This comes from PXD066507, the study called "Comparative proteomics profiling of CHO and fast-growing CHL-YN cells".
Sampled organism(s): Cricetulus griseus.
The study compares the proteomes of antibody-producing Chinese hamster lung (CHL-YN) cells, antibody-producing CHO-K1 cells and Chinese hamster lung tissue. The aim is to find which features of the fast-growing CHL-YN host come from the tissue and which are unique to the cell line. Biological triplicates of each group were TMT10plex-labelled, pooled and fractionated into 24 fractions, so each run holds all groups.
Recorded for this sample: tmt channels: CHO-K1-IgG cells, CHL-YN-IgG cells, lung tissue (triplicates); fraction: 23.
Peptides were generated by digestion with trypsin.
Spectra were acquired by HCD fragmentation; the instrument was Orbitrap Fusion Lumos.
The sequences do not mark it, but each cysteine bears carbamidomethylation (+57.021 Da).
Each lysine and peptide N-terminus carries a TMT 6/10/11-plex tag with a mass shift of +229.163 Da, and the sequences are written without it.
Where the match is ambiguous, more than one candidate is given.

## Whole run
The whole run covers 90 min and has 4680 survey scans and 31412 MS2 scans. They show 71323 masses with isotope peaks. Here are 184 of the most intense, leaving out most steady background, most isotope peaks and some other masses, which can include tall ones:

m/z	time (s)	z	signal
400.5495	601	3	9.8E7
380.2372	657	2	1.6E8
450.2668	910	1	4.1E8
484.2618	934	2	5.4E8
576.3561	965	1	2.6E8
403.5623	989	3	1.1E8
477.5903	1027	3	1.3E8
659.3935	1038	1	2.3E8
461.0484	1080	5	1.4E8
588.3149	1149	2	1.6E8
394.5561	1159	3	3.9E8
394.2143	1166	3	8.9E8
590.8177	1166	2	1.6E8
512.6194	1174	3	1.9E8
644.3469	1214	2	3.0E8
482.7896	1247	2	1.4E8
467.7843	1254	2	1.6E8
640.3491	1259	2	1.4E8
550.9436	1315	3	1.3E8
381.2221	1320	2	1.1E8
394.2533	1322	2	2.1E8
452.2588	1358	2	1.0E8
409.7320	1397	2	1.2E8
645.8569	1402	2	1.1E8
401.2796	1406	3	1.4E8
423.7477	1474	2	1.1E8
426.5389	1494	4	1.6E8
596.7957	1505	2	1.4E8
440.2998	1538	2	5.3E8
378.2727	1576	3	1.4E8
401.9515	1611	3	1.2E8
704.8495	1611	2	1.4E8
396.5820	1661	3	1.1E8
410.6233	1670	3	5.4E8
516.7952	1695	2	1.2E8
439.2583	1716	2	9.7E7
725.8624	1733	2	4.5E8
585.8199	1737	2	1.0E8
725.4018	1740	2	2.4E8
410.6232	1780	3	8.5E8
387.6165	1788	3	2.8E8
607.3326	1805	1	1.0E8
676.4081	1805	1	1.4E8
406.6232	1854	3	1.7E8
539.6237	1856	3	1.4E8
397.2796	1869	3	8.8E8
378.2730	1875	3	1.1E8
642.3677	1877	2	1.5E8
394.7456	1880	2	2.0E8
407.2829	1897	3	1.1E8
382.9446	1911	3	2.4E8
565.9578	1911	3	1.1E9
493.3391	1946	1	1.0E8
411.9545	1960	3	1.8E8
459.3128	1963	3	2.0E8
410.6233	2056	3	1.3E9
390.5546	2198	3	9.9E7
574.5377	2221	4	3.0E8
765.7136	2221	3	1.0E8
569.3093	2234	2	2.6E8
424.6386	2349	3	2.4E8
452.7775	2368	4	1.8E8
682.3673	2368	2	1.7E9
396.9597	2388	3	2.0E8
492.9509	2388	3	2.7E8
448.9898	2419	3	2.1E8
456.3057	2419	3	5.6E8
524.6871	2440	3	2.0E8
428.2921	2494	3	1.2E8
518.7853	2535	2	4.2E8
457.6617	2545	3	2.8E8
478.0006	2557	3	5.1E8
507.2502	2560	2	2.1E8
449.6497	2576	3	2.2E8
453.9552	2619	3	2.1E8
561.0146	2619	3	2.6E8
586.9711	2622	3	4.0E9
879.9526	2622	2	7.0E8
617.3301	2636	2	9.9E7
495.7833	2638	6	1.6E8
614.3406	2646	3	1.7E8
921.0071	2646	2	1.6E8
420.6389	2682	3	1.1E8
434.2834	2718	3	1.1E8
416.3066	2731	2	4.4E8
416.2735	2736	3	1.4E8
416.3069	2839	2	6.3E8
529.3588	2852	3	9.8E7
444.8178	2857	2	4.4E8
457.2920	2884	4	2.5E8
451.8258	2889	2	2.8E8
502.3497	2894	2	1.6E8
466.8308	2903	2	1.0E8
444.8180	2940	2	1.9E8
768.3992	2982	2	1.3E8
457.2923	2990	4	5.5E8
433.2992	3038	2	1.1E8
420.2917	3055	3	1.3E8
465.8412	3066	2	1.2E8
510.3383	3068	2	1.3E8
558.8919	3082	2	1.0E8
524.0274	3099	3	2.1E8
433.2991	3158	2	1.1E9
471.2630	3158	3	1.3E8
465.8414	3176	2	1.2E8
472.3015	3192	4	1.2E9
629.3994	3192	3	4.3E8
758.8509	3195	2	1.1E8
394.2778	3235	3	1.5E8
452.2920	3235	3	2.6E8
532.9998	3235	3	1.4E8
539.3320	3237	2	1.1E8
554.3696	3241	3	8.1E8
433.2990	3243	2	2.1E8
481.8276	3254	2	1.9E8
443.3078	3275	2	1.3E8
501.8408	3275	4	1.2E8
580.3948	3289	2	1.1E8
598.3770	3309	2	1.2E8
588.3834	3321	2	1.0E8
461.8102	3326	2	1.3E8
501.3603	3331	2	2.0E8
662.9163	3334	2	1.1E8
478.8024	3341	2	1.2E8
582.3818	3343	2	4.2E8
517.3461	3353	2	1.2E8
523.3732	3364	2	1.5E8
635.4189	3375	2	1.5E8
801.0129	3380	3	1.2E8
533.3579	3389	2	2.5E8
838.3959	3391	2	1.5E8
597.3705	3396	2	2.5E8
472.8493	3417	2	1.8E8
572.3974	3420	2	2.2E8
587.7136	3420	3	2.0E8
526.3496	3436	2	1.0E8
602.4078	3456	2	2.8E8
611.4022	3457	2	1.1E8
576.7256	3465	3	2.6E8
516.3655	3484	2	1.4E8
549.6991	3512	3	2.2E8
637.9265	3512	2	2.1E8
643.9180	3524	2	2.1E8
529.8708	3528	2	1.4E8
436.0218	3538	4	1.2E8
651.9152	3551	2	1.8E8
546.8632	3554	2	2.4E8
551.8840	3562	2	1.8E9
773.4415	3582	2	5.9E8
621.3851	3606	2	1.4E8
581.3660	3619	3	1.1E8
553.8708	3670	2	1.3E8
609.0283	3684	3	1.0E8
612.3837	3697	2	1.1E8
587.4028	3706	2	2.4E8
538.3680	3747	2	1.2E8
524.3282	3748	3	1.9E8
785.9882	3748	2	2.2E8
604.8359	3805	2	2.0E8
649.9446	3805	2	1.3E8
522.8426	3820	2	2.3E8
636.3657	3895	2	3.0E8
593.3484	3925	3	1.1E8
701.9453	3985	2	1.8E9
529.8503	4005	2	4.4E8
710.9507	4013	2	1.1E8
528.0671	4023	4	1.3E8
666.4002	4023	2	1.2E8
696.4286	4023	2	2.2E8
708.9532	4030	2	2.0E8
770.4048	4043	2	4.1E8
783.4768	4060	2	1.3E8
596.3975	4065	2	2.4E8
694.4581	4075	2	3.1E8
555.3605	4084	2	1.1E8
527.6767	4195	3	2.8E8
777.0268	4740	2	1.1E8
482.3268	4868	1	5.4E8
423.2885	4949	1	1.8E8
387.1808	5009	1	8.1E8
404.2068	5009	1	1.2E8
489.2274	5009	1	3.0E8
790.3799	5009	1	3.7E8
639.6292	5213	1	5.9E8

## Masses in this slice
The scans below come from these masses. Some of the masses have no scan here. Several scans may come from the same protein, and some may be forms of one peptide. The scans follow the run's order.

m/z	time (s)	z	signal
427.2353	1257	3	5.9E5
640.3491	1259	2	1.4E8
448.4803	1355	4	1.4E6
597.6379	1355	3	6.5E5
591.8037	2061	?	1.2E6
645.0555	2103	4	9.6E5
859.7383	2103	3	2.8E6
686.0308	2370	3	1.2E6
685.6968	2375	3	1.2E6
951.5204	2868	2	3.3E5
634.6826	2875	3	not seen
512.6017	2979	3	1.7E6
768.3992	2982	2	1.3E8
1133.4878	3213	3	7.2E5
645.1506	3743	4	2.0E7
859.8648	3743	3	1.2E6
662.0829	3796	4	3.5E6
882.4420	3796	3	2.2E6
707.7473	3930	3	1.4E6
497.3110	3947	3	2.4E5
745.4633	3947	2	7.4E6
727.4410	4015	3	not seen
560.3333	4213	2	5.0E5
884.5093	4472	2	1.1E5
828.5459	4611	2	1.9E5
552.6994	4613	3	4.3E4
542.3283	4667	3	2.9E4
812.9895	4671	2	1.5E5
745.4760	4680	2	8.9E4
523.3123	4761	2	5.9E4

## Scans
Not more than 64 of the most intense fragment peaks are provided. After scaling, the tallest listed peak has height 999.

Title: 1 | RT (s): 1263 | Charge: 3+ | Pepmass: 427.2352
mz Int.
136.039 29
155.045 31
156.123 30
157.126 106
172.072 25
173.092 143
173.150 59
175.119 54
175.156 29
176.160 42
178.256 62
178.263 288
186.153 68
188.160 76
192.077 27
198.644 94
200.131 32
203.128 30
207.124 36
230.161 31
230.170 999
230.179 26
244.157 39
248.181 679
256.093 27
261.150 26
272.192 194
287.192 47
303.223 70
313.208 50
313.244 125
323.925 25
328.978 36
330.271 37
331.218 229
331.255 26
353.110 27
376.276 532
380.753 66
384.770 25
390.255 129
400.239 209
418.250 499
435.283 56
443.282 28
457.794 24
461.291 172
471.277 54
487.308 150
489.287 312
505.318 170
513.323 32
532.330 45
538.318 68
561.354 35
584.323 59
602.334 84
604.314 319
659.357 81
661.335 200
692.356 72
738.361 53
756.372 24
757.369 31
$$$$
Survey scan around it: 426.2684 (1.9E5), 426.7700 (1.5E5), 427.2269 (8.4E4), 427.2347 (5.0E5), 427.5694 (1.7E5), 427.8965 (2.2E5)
Fragment assignments:
int GN	172.072
tag ion	230.170
y2-H2O^2	244.157
a1	303.223
b1	331.218
y1	376.276
a2	390.255
b2-H2O	400.239
b2	418.250
a3	461.291
b3-H2O	471.277
y2-H2O	487.308
b3	489.287
y2	505.318
y3-NH3	602.334
b4	604.314
y4-NH3	659.357
b5	661.335
b6-H2O	757.369
Rank 1: TSADGNEK
Confidence: 0.99
From: 14-3-3 protein gamma isoform X2 (LOC100770325, A0A3L7HLS7)

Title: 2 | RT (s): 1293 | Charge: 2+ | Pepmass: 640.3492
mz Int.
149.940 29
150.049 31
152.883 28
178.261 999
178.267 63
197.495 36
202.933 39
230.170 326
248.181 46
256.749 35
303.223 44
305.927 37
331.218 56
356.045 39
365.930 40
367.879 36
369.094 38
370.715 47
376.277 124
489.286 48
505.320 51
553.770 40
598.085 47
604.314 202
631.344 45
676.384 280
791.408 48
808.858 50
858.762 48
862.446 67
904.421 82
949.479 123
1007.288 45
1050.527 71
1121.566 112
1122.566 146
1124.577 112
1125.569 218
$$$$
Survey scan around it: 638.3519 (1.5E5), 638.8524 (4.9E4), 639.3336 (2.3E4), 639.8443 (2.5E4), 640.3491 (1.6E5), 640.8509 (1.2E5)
Same neutral mass as scan 1, in a different charge state and at about the same time. Shared peaks include that scan's b1, b3, b4, y1 and y2.
Fragment assignments:
tag ion	230.170
a1	303.223
b1	331.218
y1	376.277
b3	489.286
y2	505.320
b4	604.314
precursor-H2O^2	631.344
y4	676.384
y5	791.408
y6	862.446
b7	904.421
y7	949.479
Rank 1: TSADGNEK
Confidence: 0.99
From: 14-3-3 protein gamma isoform X2 (LOC100770325, A0A3L7HLS7)

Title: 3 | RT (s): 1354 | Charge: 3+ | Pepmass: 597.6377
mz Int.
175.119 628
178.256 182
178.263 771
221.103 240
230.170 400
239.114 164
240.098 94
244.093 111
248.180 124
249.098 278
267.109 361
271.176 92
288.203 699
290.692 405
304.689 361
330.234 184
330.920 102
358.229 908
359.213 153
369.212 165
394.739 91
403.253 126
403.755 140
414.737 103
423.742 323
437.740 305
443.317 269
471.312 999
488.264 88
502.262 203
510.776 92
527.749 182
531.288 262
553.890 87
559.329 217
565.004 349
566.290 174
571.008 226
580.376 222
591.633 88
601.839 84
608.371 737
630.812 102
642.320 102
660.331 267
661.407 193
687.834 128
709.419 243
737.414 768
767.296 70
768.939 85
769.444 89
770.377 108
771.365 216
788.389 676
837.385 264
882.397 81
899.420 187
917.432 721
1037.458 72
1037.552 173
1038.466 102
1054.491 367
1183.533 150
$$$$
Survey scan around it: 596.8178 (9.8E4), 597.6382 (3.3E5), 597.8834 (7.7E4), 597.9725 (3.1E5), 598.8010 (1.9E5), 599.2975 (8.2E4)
Fragment assignments:
y1	175.119
tag ion	230.170
int HE-CO	239.114
int EN	244.093
int HE-H2O	249.098
int HE	267.109
y2-NH3	271.176
y2	288.203
b3^2	304.689
a1	330.234
b1	358.229
b4^2	369.212
b5^2	437.740
a2	443.317
b2	471.312
b6^2	502.262
y8^2	527.749
y4	531.288
b7^2	566.290
a3	580.376
precursor-H2O^3	591.633
b3	608.371
b8^2	630.812
y5-H2O	642.320
y5	660.331
b9^2	687.834
a4	709.419
b4	737.414
y6-H2O	770.377
y6-NH3	771.365
y6	788.389
y7-H2O	899.420
y7	917.432
y8-NH3	1037.458
y8	1054.491
y9	1183.533
Rank 1: QIHEHEQENELR
Confidence: 0.99
From: Serine/threonine-protein kinase TAO3 (Taok3, A0A8C2QNX2)

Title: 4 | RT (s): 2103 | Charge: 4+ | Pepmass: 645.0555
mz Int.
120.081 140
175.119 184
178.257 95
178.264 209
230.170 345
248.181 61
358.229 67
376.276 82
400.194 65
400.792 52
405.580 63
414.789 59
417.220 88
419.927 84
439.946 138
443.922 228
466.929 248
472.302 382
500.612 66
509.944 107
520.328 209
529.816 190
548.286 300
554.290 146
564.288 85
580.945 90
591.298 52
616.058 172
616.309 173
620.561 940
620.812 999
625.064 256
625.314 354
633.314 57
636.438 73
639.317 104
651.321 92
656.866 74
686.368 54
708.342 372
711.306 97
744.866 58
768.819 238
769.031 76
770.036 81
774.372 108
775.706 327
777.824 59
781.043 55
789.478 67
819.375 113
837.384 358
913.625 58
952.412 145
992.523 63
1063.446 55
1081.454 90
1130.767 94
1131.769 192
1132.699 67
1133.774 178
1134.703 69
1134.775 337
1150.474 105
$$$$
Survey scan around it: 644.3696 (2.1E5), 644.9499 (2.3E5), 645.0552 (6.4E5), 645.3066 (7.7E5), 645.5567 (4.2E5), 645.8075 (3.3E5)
Fragment assignments:
immonium F	120.081
y1	175.119
tag ion	230.170
b1	358.229
y3-NH3	400.194
b6^3	405.580
b3^2	414.789
y3	417.220
b7^3	443.922
b4^2	472.302
b5^2	529.816
y4	564.288
b10^3	580.945
precursor-H3PO4^4	620.561
precursor-H3PO4^4 M+1	620.812
y5-H2O	633.314
y5	651.321
b7-NH3^2	656.866
y6	708.342
y12-H3PO4^2	711.306
y13-H3PO4^2	768.819
y7-H2O	819.375
y7	837.384
y8	952.412
y9-H2O	1063.446
y9	1081.454
y10-H3PO4	1150.474
Rank 1: QKIDDRDS[+79.9663]EDEGSFNQR
Confidence: 0.98
From: ATP-dependent RNA helicase DDX54 (Ddx54, A0A9J7FYM8)

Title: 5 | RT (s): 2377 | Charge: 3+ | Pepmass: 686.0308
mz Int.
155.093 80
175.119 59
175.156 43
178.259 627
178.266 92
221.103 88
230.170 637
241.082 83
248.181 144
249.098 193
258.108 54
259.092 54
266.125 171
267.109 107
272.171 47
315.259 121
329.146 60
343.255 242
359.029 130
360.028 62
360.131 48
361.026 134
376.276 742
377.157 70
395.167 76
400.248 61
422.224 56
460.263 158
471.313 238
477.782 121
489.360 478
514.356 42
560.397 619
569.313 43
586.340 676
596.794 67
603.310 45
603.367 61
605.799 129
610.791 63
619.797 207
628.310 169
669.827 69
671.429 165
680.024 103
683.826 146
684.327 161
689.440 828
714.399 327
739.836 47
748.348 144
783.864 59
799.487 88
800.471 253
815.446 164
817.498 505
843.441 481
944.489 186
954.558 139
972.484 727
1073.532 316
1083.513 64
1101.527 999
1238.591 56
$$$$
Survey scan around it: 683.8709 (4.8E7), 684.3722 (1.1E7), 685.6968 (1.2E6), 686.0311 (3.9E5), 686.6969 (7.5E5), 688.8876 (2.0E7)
Fragment assignments:
tag ion	230.170
int EE-H2O	241.082
int EH-H2O	249.098
int QE	258.108
int EE	259.092
int HQ	266.125
int EH	267.109
a1	315.259
int QEA	329.146
b1	343.255
y1	376.276
int EHQ-H2O	377.157
int EHQ	395.167
y5-H2O^2	400.248
b2	471.313
y6^2	477.782
y2	489.360
y3	560.397
b3-NH3	569.313
b3	586.340
b8-H2O^2	610.791
b8^2	619.797
y4-H2O	671.429
precursor-NH3^3	680.024
b9^2	683.826
b9^2 M+1	684.327
y4	689.440
b4	714.399
b10-NH3^2	739.836
b10^2	748.348
b11^2	783.864
y5-H2O	799.487
y5-NH3	800.471
a5	815.446
y5	817.498
b5	843.441
a6	944.489
y6	954.558
b6	972.484
a7	1073.532
b7-H2O	1083.513
b7	1101.527
b8	1238.591
Rank 1: LQDQEEEHQEALK via the M+1 peak
Confidence: 0.99
From: Sperm-associated antigen 5 isoform X3 (Spag5, A0A9J7GEY7)

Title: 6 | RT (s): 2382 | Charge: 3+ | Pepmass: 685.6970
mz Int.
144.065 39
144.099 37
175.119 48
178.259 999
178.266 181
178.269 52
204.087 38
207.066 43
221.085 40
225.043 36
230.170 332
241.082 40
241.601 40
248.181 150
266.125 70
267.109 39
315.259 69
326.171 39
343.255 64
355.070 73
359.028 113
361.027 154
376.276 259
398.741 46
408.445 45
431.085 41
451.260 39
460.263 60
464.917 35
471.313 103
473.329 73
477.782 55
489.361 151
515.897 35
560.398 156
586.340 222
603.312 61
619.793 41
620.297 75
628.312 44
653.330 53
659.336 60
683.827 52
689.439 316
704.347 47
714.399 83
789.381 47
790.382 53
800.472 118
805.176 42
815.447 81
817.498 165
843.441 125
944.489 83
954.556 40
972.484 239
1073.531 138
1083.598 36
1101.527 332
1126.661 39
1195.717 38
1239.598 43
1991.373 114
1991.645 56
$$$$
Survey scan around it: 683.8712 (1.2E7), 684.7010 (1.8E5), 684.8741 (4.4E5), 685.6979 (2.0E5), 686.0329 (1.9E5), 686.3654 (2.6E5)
Fragment assignments:
tag ion	230.170
a1	315.259
b1	343.255
y1	376.276
b2	471.313
y6^2	477.782
y2	489.361
y3	560.398
b3	586.340
b8^2	619.793
b9^2	683.827
y4	689.439
b4	714.399
y5-NH3	800.472
a5	815.447
y5	817.498
b5	843.441
a6	944.489
y6	954.556
b6	972.484
a7	1073.531
y7	1083.598
b7	1101.527
Rank 1: LQDQEEEHQEALK
Confidence: 0.99
From: Sperm-associated antigen 5 isoform X3 (Spag5, A0A9J7GEY7)

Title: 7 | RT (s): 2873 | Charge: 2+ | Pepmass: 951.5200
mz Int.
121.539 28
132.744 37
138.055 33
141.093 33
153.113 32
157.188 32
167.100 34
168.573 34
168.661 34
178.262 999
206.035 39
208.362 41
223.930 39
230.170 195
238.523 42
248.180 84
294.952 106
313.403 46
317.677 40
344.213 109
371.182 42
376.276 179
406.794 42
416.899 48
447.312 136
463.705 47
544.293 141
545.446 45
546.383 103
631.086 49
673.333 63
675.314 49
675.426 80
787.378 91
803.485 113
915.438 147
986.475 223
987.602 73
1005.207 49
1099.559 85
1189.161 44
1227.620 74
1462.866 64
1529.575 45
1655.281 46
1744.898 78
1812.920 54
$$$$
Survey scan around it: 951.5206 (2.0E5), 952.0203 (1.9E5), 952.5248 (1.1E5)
Fragment assignments:
tag ion	230.170
b1	344.213
y1	376.276
y2	447.312
b3	544.293
y3	546.383
b4	673.333
y4	675.426
b5	787.378
y5	803.485
b6	915.438
b7	986.475
y7	987.602
b8	1099.559
b9	1227.620
Rank 1: NAEENQAIQEVAK
Confidence: 0.99
From: Mannan-binding protein (LOC100757517, A0A8C2ME15)

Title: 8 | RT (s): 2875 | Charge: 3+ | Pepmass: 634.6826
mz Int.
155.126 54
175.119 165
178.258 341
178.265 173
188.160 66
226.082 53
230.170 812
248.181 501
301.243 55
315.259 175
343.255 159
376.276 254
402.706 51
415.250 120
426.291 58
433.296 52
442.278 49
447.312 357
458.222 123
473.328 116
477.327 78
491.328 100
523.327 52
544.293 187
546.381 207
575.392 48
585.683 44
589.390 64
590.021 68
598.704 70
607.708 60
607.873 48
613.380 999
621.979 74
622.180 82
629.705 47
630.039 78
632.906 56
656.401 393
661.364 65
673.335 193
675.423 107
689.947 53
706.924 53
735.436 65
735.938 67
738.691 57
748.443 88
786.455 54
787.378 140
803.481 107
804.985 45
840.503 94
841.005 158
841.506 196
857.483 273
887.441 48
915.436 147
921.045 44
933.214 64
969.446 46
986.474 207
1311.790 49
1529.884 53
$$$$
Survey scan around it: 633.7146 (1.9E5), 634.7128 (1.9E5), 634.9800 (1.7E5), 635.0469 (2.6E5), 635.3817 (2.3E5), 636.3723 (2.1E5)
Same neutral mass as scan 7, in a different charge state and at about the same time. The peaks in common include scan 7's b5, b6, b7, y1, y2, y3, y4 and y5.
Fragment assignments:
tag ion	230.170
y1	376.276
b2	415.250
y2	447.312
b3	544.293
y3	546.381
b4	673.335
y4	675.423
y5-NH3	786.455
b5	787.378
y5	803.481
a6	887.441
b6	915.436
b7-NH3	969.446
b7	986.474
Rank 1: NAEENQAIQEVAK
Confidence: 0.99
From: Mannan-binding protein (LOC100757517, A0A8C2ME15)

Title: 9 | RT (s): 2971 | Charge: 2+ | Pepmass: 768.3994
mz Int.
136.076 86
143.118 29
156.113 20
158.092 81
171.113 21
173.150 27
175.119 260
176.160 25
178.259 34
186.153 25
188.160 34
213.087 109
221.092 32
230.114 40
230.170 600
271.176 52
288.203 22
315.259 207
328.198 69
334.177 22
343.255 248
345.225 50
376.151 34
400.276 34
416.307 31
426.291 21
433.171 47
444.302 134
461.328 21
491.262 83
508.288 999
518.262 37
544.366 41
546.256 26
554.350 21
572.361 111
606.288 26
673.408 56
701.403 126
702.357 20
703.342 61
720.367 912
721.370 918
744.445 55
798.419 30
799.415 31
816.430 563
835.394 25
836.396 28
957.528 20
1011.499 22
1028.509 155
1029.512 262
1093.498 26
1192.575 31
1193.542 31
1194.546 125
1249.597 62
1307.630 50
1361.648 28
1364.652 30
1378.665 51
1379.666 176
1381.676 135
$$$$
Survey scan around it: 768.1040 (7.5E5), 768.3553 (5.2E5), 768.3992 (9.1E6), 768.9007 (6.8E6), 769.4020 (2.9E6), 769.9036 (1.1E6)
Fragment assignments:
immonium Y	136.076
int GL-CO	143.118
y1-NH3	158.092
int GL	171.113
y1	175.119
int DP	213.087
int YG	221.092
int TQ	230.114
tag ion	230.170
y2-NH3	271.176
y2	288.203
a1	315.259
y3-NH3	328.198
int YGL	334.177
b1	343.255
y3	345.225
int PDY	376.151
a2	416.307
b2-H2O	426.291
int PDYG	433.171
b2	444.302
y4-NH3	491.262
y4	508.288
a3	544.366
int PDYGL	546.256
b3-H2O	554.350
b3	572.361
y5-NH3	606.288
a4	673.408
b4	701.403
y6-H2O	702.357
y6-NH3	703.342
y6	720.367
b5-H2O	798.419
b5-H2O M+1	799.415
b5	816.430
y7	835.394
b7	1028.509
y10	1193.542
Rank 1: LTQEDPDYGLR
Confidence: 0.99
From: Catalase (Cat, G3GYY6)

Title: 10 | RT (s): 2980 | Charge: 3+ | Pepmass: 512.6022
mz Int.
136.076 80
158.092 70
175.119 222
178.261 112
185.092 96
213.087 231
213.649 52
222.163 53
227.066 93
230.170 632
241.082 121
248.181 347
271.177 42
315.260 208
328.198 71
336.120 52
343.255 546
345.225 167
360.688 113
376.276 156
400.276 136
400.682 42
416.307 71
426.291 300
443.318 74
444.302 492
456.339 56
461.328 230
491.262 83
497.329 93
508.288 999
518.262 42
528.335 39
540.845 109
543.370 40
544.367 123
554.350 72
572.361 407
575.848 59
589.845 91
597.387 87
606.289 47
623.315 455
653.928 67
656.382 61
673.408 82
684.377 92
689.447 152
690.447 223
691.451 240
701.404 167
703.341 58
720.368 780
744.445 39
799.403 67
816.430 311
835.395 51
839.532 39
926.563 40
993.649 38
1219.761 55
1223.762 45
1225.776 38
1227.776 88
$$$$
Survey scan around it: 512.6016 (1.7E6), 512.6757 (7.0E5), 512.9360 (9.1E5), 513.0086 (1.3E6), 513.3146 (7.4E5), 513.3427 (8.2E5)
The same neutral mass as scan 9, in a different charge state and at about the same time. Recurring here: that scan's b3, b4, b5, y1, y3, y4, y6 and y7.
Fragment assignments:
immonium Y	136.076
y1-NH3	158.092
y1	175.119
int DP-CO	185.092
int DP	213.087
tag ion	230.170
y2-NH3	271.177
a1	315.260
y3-NH3	328.198
int DYG	336.120
b1	343.255
y3	345.225
y6^2	360.688
a2	416.307
b2-H2O	426.291
b2	444.302
y4-NH3	491.262
y4	508.288
a3	544.367
b3-H2O	554.350
b3	572.361
y5-NH3	606.289
y5	623.315
a4	673.408
b4-NH3	684.377
b4	701.404
y6-NH3	703.341
y6	720.368
b5-NH3	799.403
b5	816.430
y7	835.395
Rank 1: LTQEDPDYGLR
Confidence: 0.99
From: Catalase (Cat, G3GYY6)

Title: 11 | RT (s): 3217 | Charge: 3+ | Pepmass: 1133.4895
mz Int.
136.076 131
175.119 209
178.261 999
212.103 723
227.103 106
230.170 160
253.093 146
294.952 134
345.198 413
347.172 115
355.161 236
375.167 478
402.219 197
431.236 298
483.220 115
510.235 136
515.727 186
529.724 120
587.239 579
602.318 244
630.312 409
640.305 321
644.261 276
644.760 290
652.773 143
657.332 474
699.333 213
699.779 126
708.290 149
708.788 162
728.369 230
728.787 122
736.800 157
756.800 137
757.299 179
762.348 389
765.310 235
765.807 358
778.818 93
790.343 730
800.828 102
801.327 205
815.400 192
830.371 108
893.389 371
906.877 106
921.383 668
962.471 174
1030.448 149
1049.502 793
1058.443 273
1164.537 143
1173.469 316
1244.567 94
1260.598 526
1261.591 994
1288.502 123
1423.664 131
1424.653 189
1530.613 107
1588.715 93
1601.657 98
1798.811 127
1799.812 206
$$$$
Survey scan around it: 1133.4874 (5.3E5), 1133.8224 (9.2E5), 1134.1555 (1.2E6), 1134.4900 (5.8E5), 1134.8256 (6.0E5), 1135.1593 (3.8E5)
Fragment assignments:
immonium Y	136.076
y1	175.119
int PN	212.103
int PE	227.103
tag ion	230.170
int HD	253.093
b1	345.198
int PEQ	355.161
int PNY	375.167
b2	402.219
y3	431.236
int PEQQ	483.220
b7^2	529.724
b8^2	587.239
a4	602.318
b4	630.312
y5-NH3	640.305
b9^2	644.261
b9^2 M+1	644.760
y5	657.332
b10-NH3^2	699.779
b10^2	708.290
b10^2 M+1	708.788
y6	728.369
b11^2	736.800
b12-NH3^2	756.800
b12-NH3^2 M+1	757.299
a5	762.348
b12^2	765.310
b12^2 M+1	765.807
b5	790.343
b13^2	800.828
y7	815.400
a6	893.389
b6	921.383
y8	962.471
a7	1030.448
y9	1049.502
b7	1058.443
y10	1164.537
b8	1173.469
y11	1261.591
y12	1424.653
y15	1798.811
y15 M+1	1799.812
Rank 1: DGPMCMHDNQGGAPNYYPN[+0.9840]SFSAPEQQR
Confidence: 0.85
Alternatives: DGPMCMHDNQGGAPN[+0.9840]YYPNSFSAPEQQR [0.10]
From: Catalase (Cat, G3GYY6)

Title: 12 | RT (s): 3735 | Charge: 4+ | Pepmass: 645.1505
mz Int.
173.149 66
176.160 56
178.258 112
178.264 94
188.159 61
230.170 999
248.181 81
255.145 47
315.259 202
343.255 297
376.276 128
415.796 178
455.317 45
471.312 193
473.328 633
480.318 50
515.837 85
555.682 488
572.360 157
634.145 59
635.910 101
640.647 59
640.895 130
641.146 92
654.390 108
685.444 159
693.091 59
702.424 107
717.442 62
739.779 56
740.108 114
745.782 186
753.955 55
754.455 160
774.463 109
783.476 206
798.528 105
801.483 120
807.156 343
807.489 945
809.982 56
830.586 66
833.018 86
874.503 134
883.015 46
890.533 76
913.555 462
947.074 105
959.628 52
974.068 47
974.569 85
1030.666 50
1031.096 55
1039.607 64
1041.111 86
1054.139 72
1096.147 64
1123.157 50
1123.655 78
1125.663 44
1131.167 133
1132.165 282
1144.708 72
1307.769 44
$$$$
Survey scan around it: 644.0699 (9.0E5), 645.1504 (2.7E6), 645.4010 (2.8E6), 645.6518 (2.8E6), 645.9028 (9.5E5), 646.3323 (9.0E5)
Fragment assignments:
tag ion	230.170
a1	315.259
b1	343.255
y1	376.276
y3^2	415.796
y2-H2O	455.317
b2	471.312
y2	473.328
y4^2	480.318
y5^2	515.837
y8^3	555.682
b3	572.360
b7^2	635.910
precursor-H2O^4	640.647
precursor-NH3^4	640.895
precursor-NH3^4 M+1	641.146
y7^2	654.390
b4	685.444
b12^3	702.424
b8^2	717.442
y13^3	745.782
b9^2	774.463
b5	798.528
b10^2	809.982
y3	830.586
y8^2	833.018
b11^2	874.503
y9^2	890.533
b6	913.555
y10^2	947.074
y4	959.628
y5	1030.666
y12^2	1054.139
y6	1144.708
y7	1307.769
Rank 1: IQTLLDKYNAEKPK
Confidence: 0.99
From: a variant or close relative of Catalase (Cat, G3GYY6)

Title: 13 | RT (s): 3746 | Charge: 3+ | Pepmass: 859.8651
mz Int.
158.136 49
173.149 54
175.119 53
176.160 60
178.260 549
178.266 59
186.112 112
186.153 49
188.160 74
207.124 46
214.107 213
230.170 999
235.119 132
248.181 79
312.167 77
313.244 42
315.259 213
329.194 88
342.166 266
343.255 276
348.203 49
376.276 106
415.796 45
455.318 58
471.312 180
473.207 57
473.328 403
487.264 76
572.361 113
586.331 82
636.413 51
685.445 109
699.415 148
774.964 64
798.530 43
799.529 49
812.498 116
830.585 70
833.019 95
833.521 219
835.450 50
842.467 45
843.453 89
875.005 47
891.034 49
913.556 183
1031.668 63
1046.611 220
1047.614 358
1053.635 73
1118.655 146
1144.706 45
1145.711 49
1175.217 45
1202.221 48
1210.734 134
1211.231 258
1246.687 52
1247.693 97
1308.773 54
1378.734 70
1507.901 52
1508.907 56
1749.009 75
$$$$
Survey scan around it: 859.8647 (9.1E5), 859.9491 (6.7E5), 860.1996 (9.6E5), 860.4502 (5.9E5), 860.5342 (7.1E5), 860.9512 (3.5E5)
The same neutral mass as scan 12, in a different charge state and at about the same time. Recurring here: scan 12's b5, b6, y1, y2, y3, y3^2, y6 and y8^2.
Fragment assignments:
tag ion	230.170
a1	315.259
b1	343.255
y1	376.276
y3^2	415.796
y2-H2O	455.318
b2	471.312
y2	473.328
b3	572.361
b4	685.445
b5	798.530
y3	830.585
y8^2	833.019
b6	913.556
y6	1144.706
y6 M+1	1145.711
Rank 1: IQTLLDKYNAEKPK
Confidence: 0.99
From: a variant or close relative of Catalase (Cat, G3GYY6)

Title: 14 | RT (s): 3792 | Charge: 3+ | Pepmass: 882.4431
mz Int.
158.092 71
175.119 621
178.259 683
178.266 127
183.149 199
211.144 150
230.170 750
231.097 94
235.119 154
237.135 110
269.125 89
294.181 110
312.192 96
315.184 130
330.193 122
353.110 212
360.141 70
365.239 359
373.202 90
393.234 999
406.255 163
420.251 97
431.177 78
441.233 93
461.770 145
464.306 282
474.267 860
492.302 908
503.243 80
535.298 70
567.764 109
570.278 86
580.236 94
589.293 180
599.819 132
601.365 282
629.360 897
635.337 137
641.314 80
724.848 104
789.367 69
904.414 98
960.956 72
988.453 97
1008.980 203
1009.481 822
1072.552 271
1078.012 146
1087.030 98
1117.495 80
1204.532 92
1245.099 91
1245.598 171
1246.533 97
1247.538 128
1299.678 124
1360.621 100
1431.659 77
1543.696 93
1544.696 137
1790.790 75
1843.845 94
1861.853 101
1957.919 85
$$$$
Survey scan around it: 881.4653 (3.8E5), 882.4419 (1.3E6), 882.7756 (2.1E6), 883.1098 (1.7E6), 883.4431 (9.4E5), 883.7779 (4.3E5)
Fragment assignments:
y1-NH3	158.092
y1	175.119
int PL-CO	183.149
int PL	211.144
tag ion	230.170
int TE	231.097
int HP	235.119
int VH	237.135
int PLT-H2O	294.181
int PLT	312.192
b3^2	315.184
int TEE	360.141
a1	365.239
y6^2	373.202
b1	393.234
b5^2	420.251
int TEEA	431.177
int PLTE	441.233
b6-H2O^2	461.770
a2	464.306
y4	474.267
b2	492.302
y8^2	503.243
b7^2	535.298
y9^2	567.764
int PLTEE	570.278
y5	589.293
b8^2	599.819
a3	601.365
b3	629.360
b9^2	635.337
int PLTEEA	641.314
y8-NH3	988.453
y17^2	1008.980
b16-NH3^2	1078.012
y9-NH3	1117.495
y10-NH3	1246.533
y10-NH3 M+1	1247.538
Rank 1: YVHPLTEEAIEEMERDGLER
Confidence: 0.99
From: Ferrochelatase (Fech, A0A9J7JAG8)

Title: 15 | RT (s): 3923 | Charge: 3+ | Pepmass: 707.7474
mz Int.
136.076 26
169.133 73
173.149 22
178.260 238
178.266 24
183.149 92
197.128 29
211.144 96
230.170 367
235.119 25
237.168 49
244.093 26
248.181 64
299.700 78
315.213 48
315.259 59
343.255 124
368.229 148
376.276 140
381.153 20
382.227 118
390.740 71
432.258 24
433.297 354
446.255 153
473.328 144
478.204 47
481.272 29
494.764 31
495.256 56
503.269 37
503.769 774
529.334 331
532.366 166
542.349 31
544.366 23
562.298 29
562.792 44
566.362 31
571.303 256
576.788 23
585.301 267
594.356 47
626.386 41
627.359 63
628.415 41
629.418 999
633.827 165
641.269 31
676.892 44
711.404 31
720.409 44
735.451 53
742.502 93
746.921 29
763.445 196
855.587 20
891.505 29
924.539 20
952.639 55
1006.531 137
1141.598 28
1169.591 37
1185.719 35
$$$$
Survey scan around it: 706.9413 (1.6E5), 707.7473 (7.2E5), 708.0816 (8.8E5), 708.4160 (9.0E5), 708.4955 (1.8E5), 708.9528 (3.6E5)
Fragment assignments:
immonium Y	136.076
int PV-CO	169.133
int PL-CO	183.149
int PV	197.128
int PL	211.144
tag ion	230.170
int PH	235.119
int QD	244.093
y4^2	315.213
a1	315.259
b1	343.255
y1	376.276
int HQD	381.153
b4^2	382.227
y2	433.297
b5^2	446.255
int PHQD	478.204
b6-H2O^2	494.764
b6-NH3^2	495.256
b6^2	503.769
b2	529.334
y3	532.366
b7-NH3^2	576.788
b7^2	585.301
b3	626.386
y4	629.418
b8^2	633.827
int PHQDY	641.269
a4	735.451
y5	742.502
b4	763.445
y6	855.587
b5	891.505
y7	952.639
b6	1006.531
a7	1141.598
b7	1169.591
Rank 1: IWPHQDYPLIPVGK
Confidence: 0.99
From: Catalase (Cat, G3GYY6)

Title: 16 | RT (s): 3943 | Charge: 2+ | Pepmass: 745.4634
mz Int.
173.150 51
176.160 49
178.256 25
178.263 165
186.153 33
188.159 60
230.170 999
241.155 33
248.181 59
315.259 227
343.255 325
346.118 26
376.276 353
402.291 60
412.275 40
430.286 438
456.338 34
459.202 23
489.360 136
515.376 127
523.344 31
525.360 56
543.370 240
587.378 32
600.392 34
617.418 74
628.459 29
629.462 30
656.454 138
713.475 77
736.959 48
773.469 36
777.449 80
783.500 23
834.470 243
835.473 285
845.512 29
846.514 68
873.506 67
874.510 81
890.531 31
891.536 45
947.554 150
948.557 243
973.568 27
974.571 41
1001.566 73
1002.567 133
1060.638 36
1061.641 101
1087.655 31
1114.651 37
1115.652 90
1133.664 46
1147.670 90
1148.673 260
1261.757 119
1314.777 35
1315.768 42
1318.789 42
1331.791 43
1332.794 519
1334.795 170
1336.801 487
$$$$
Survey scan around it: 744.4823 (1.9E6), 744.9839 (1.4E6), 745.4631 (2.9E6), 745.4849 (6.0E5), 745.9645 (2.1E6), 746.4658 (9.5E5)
Fragment assignments:
tag ion	230.170
a1	315.259
b1	343.255
int GCQ	346.118
y1	376.276
a2	402.291
b2-H2O	412.275
b2	430.286
int LGCQ	459.202
y2	489.360
a3	515.376
b3-H2O	525.360
b3	543.370
y3-NH3	600.392
y3	617.418
a4	628.459
b4	656.454
b5	713.475
y4	777.449
y5	834.470
a6	845.512
b6	873.506
y6	947.554
a7	973.568
b7	1001.566
y7	1060.638
b8	1114.651
y8	1147.670
Rank 1: LSILGCQLK
Confidence: 0.99
From: Arginase (Arg2, A0A061I0U3)

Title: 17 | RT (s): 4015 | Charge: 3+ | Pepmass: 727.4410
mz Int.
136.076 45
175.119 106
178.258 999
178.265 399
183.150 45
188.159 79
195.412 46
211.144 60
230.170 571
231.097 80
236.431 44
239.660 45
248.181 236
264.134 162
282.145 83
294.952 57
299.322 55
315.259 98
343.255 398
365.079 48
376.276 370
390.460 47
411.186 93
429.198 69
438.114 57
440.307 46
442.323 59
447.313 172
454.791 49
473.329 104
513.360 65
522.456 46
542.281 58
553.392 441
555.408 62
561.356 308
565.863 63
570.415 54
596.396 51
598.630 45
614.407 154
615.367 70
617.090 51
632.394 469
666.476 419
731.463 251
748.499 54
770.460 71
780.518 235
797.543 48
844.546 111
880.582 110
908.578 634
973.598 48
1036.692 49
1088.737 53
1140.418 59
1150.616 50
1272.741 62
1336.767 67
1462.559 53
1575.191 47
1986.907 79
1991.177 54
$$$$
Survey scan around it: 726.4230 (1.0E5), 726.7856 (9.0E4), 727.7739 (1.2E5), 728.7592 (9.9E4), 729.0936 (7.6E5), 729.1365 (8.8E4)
Fragment assignments:
int PI-CO	183.150
int PI	211.144
tag ion	230.170
int TE	231.097
a1	315.259
b1	343.255
y1	376.276
int PTTE	429.198
b2	440.307
y2	447.313
int PTTEI	542.281
b3	553.392
y3	561.356
y4-NH3	615.367
y4	632.394
b4	666.476
y5	731.463
b5	780.518
y6	844.546
a6	880.582
b6	908.578
y7	973.598
y10	1272.741
b10	1336.767
Rank 1: LPILNQPTTEIVANAK
Confidence: 0.99
From: Perilipin (Plin2, G3IKA3)

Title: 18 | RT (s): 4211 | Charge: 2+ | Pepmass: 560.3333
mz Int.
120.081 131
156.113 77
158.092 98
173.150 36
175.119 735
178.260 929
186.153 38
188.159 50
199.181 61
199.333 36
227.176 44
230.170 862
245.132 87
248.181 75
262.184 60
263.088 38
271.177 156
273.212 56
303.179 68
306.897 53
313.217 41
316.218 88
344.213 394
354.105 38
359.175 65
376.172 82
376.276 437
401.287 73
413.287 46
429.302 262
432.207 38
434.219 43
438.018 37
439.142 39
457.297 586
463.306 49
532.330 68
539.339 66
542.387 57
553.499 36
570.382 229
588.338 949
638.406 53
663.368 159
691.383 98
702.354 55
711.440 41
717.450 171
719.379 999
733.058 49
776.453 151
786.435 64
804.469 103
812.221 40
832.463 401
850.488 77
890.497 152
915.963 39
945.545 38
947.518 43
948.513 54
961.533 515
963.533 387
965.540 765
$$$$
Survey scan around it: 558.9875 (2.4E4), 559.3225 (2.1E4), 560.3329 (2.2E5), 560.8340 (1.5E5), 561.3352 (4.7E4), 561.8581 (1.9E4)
Fragment assignments:
y1-NH3	158.092
y1	175.119
int LL-CO	199.181
int LL	227.176
tag ion	230.170
int IM	245.132
int MM	263.088
y2-NH3	271.177
a1	316.218
b1	344.213
int IMM	376.172
y3	401.287
a2	429.302
b2	457.297
y4	532.330
b3	588.338
y5	663.368
a4	691.383
b4-NH3	702.354
b4	719.379
y6	776.453
a5	804.469
b5	832.463
b6	945.545
Rank 1: NIMMLLR
Confidence: 0.99
From: Proliferation-associated SNF2-like protein (Hells, A0A8C2MHP0)
Likely co-fragmented peptide: NILFVITKPDVYK/4 at m/z 560.10, with y1 376.276, y2 539.339, b3 570.382, y3 638.406, b4 717.450, y5 850.488

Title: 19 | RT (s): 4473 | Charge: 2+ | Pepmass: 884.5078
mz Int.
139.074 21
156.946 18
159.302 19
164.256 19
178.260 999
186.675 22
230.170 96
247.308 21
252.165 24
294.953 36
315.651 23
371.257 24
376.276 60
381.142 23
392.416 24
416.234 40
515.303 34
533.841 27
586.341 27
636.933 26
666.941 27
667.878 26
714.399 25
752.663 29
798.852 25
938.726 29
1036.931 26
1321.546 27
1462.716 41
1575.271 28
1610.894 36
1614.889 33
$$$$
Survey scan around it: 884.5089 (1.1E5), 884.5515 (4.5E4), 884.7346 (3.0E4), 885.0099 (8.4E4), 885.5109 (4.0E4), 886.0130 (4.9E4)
Fragment assignments:
tag ion	230.170
y1	376.276
b2	416.234
b3	515.303
b4	586.341
b5	714.399
Rank 1: GEVAQSFLSMIK
Confidence: 0.80
From: URB2 ribosome biogenesis 2 homolog (S. cerevisiae) (Urb2, G3GX18), if the peptide is right

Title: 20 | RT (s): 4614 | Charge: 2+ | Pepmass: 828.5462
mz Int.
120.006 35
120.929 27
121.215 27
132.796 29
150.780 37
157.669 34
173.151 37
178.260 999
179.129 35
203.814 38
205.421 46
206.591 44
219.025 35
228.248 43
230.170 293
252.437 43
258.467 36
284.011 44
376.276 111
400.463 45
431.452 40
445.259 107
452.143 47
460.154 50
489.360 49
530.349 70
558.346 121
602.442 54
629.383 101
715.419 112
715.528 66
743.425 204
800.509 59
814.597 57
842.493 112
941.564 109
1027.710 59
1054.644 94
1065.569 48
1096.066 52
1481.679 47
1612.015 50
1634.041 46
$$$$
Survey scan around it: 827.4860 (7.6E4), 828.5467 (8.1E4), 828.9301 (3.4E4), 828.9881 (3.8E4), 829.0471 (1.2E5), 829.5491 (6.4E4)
Fragment assignments:
tag ion	230.170
y1	376.276
b2	445.259
y2	489.360
a3	530.349
b3	558.346
y3	602.442
b4	629.383
y4	715.528
b5	743.425
y5	814.597
b6	842.493
b7	941.564
y7	1027.710
b8	1054.644
Rank 1: TNLANVVLLLK
Confidence: 0.99
From: Pre-mRNA-splicing factor ATP-dependent RNA helicase PRP16 (Dhx38, G3HAH5)

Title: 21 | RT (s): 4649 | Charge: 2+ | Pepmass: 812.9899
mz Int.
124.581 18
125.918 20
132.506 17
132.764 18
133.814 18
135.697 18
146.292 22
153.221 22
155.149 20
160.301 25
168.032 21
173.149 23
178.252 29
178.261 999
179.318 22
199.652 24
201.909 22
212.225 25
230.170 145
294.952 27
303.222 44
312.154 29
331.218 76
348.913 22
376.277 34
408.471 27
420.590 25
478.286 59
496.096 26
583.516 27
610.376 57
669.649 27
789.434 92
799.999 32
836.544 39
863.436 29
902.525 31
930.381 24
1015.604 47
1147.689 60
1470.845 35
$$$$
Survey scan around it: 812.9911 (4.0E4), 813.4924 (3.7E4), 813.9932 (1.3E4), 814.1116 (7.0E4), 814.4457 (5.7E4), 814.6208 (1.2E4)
Fragment assignments:
tag ion	230.170
a1	303.222
int PVD	312.154
b1	331.218
y1	376.277
b2	478.286
y3	610.376
b5	789.434
y5	836.544
b6	902.525
b7	1015.604
y8	1147.689
Rank 1: TFPVDILFSK
Confidence: 0.99
From: Pre-mRNA-splicing factor ATP-dependent RNA helicase PRP16 (Dhx38, G3HAH5)

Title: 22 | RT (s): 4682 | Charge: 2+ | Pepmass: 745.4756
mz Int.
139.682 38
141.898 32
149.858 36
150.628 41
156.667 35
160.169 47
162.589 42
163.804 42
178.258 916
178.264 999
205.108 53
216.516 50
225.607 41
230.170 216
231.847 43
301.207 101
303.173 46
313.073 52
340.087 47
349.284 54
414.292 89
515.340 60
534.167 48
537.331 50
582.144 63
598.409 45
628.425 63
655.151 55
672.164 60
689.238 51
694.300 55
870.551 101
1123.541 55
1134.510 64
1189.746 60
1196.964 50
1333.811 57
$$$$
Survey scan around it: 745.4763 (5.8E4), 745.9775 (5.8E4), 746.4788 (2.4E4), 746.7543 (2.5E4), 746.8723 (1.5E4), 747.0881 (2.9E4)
Fragment assignments:
tag ion	230.170
b1	301.207
b2	414.292
b3	515.340
b4	628.425
b6	870.551
y8	1189.746
Rank 1: AITILEMIK
Confidence: 0.90
From: Enhancer of polycomb homolog (Epc2, A0A8C2N6L6)

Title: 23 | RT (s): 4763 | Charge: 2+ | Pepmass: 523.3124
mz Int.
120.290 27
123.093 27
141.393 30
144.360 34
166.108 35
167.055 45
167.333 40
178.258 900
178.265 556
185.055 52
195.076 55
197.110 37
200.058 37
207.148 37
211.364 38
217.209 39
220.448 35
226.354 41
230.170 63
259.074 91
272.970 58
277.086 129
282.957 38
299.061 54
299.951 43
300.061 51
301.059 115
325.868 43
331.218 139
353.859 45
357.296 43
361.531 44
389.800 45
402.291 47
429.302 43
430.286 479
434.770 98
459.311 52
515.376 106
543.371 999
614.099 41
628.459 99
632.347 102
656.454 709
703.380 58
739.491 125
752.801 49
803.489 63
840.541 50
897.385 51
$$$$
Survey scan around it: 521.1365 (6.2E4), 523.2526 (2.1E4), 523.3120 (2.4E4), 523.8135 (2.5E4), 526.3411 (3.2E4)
Fragment assignments: -
Rank 1: no peptide assigned

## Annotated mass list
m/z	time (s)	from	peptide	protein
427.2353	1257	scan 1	TSADGNEK	14-3-3 protein gamma isoform X2 (A0A3L7HLS7)
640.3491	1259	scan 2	TSADGNEK	14-3-3 protein gamma isoform X2 (A0A3L7HLS7)
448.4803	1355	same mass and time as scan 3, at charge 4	QIHEHEQENELR	Taok3
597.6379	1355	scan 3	QIHEHEQENELR	Taok3
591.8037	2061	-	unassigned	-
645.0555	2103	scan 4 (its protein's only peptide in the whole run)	QKIDDRDS[+79.9663]EDEGSFNQR	Ddx54 (rests on one peptide)
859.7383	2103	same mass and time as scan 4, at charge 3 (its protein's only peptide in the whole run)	QKIDDRDS[+79.9663]EDEGSFNQR	Ddx54 (rests on one peptide)
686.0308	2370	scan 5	LQDQEEEHQEALK via the M+1 peak	Spag5
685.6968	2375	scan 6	LQDQEEEHQEALK	Spag5
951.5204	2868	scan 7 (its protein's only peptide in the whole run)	NAEENQAIQEVAK	Mannan-binding protein (A0A8C2ME15) (rests on one peptide)
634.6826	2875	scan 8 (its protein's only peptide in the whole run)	NAEENQAIQEVAK	Mannan-binding protein (A0A8C2ME15) (rests on one peptide)
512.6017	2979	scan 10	LTQEDPDYGLR	Cat
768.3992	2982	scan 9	LTQEDPDYGLR	Cat
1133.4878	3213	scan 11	DGPMCMHDNQGGAPNYYPN[+0.9840]SFSAPEQQR (site uncertain)	Cat
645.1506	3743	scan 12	IQTLLDKYNAEKPK	a variant or close relative of Cat
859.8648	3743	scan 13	IQTLLDKYNAEKPK	a variant or close relative of Cat
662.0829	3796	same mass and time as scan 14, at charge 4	YVHPLTEEAIEEMERDGLER	Fech
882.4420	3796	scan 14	YVHPLTEEAIEEMERDGLER	Fech
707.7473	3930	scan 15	IWPHQDYPLIPVGK	Cat
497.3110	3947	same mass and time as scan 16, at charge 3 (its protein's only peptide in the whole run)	LSILGCQLK	Arg2 (rests on one peptide)
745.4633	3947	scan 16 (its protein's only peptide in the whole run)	LSILGCQLK	Arg2 (rests on one peptide)
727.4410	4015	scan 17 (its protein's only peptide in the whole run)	LPILNQPTTEIVANAK	Plin2 (rests on one peptide)
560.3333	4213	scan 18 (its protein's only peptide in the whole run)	NIMMLLR	Hells (rests on one peptide)
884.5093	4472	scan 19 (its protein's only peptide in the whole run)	GEVAQSFLSMIK (uncertain)	Urb2, if the peptide is right (rests on one peptide)
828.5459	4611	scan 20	TNLANVVLLLK	Dhx38
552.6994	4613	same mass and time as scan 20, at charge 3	TNLANVVLLLK	Dhx38
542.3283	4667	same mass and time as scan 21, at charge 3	TFPVDILFSK	Dhx38
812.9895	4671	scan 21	TFPVDILFSK	Dhx38
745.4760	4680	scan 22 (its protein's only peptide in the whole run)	AITILEMIK	Epc2 (rests on one peptide)
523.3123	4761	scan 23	unassigned	-

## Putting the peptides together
- Scans 9, 10, 11, 12, 13 and 15: 4 peptides of Catalase (Cat, G3GYY6) or of its close relatives.
- Scans 20 and 21: 2 peptides of Pre-mRNA-splicing factor ATP-dependent RNA helicase PRP16 (Dhx38, G3HAH5). These scans cover residues 708-717 and 889-899 of its 1227 residues.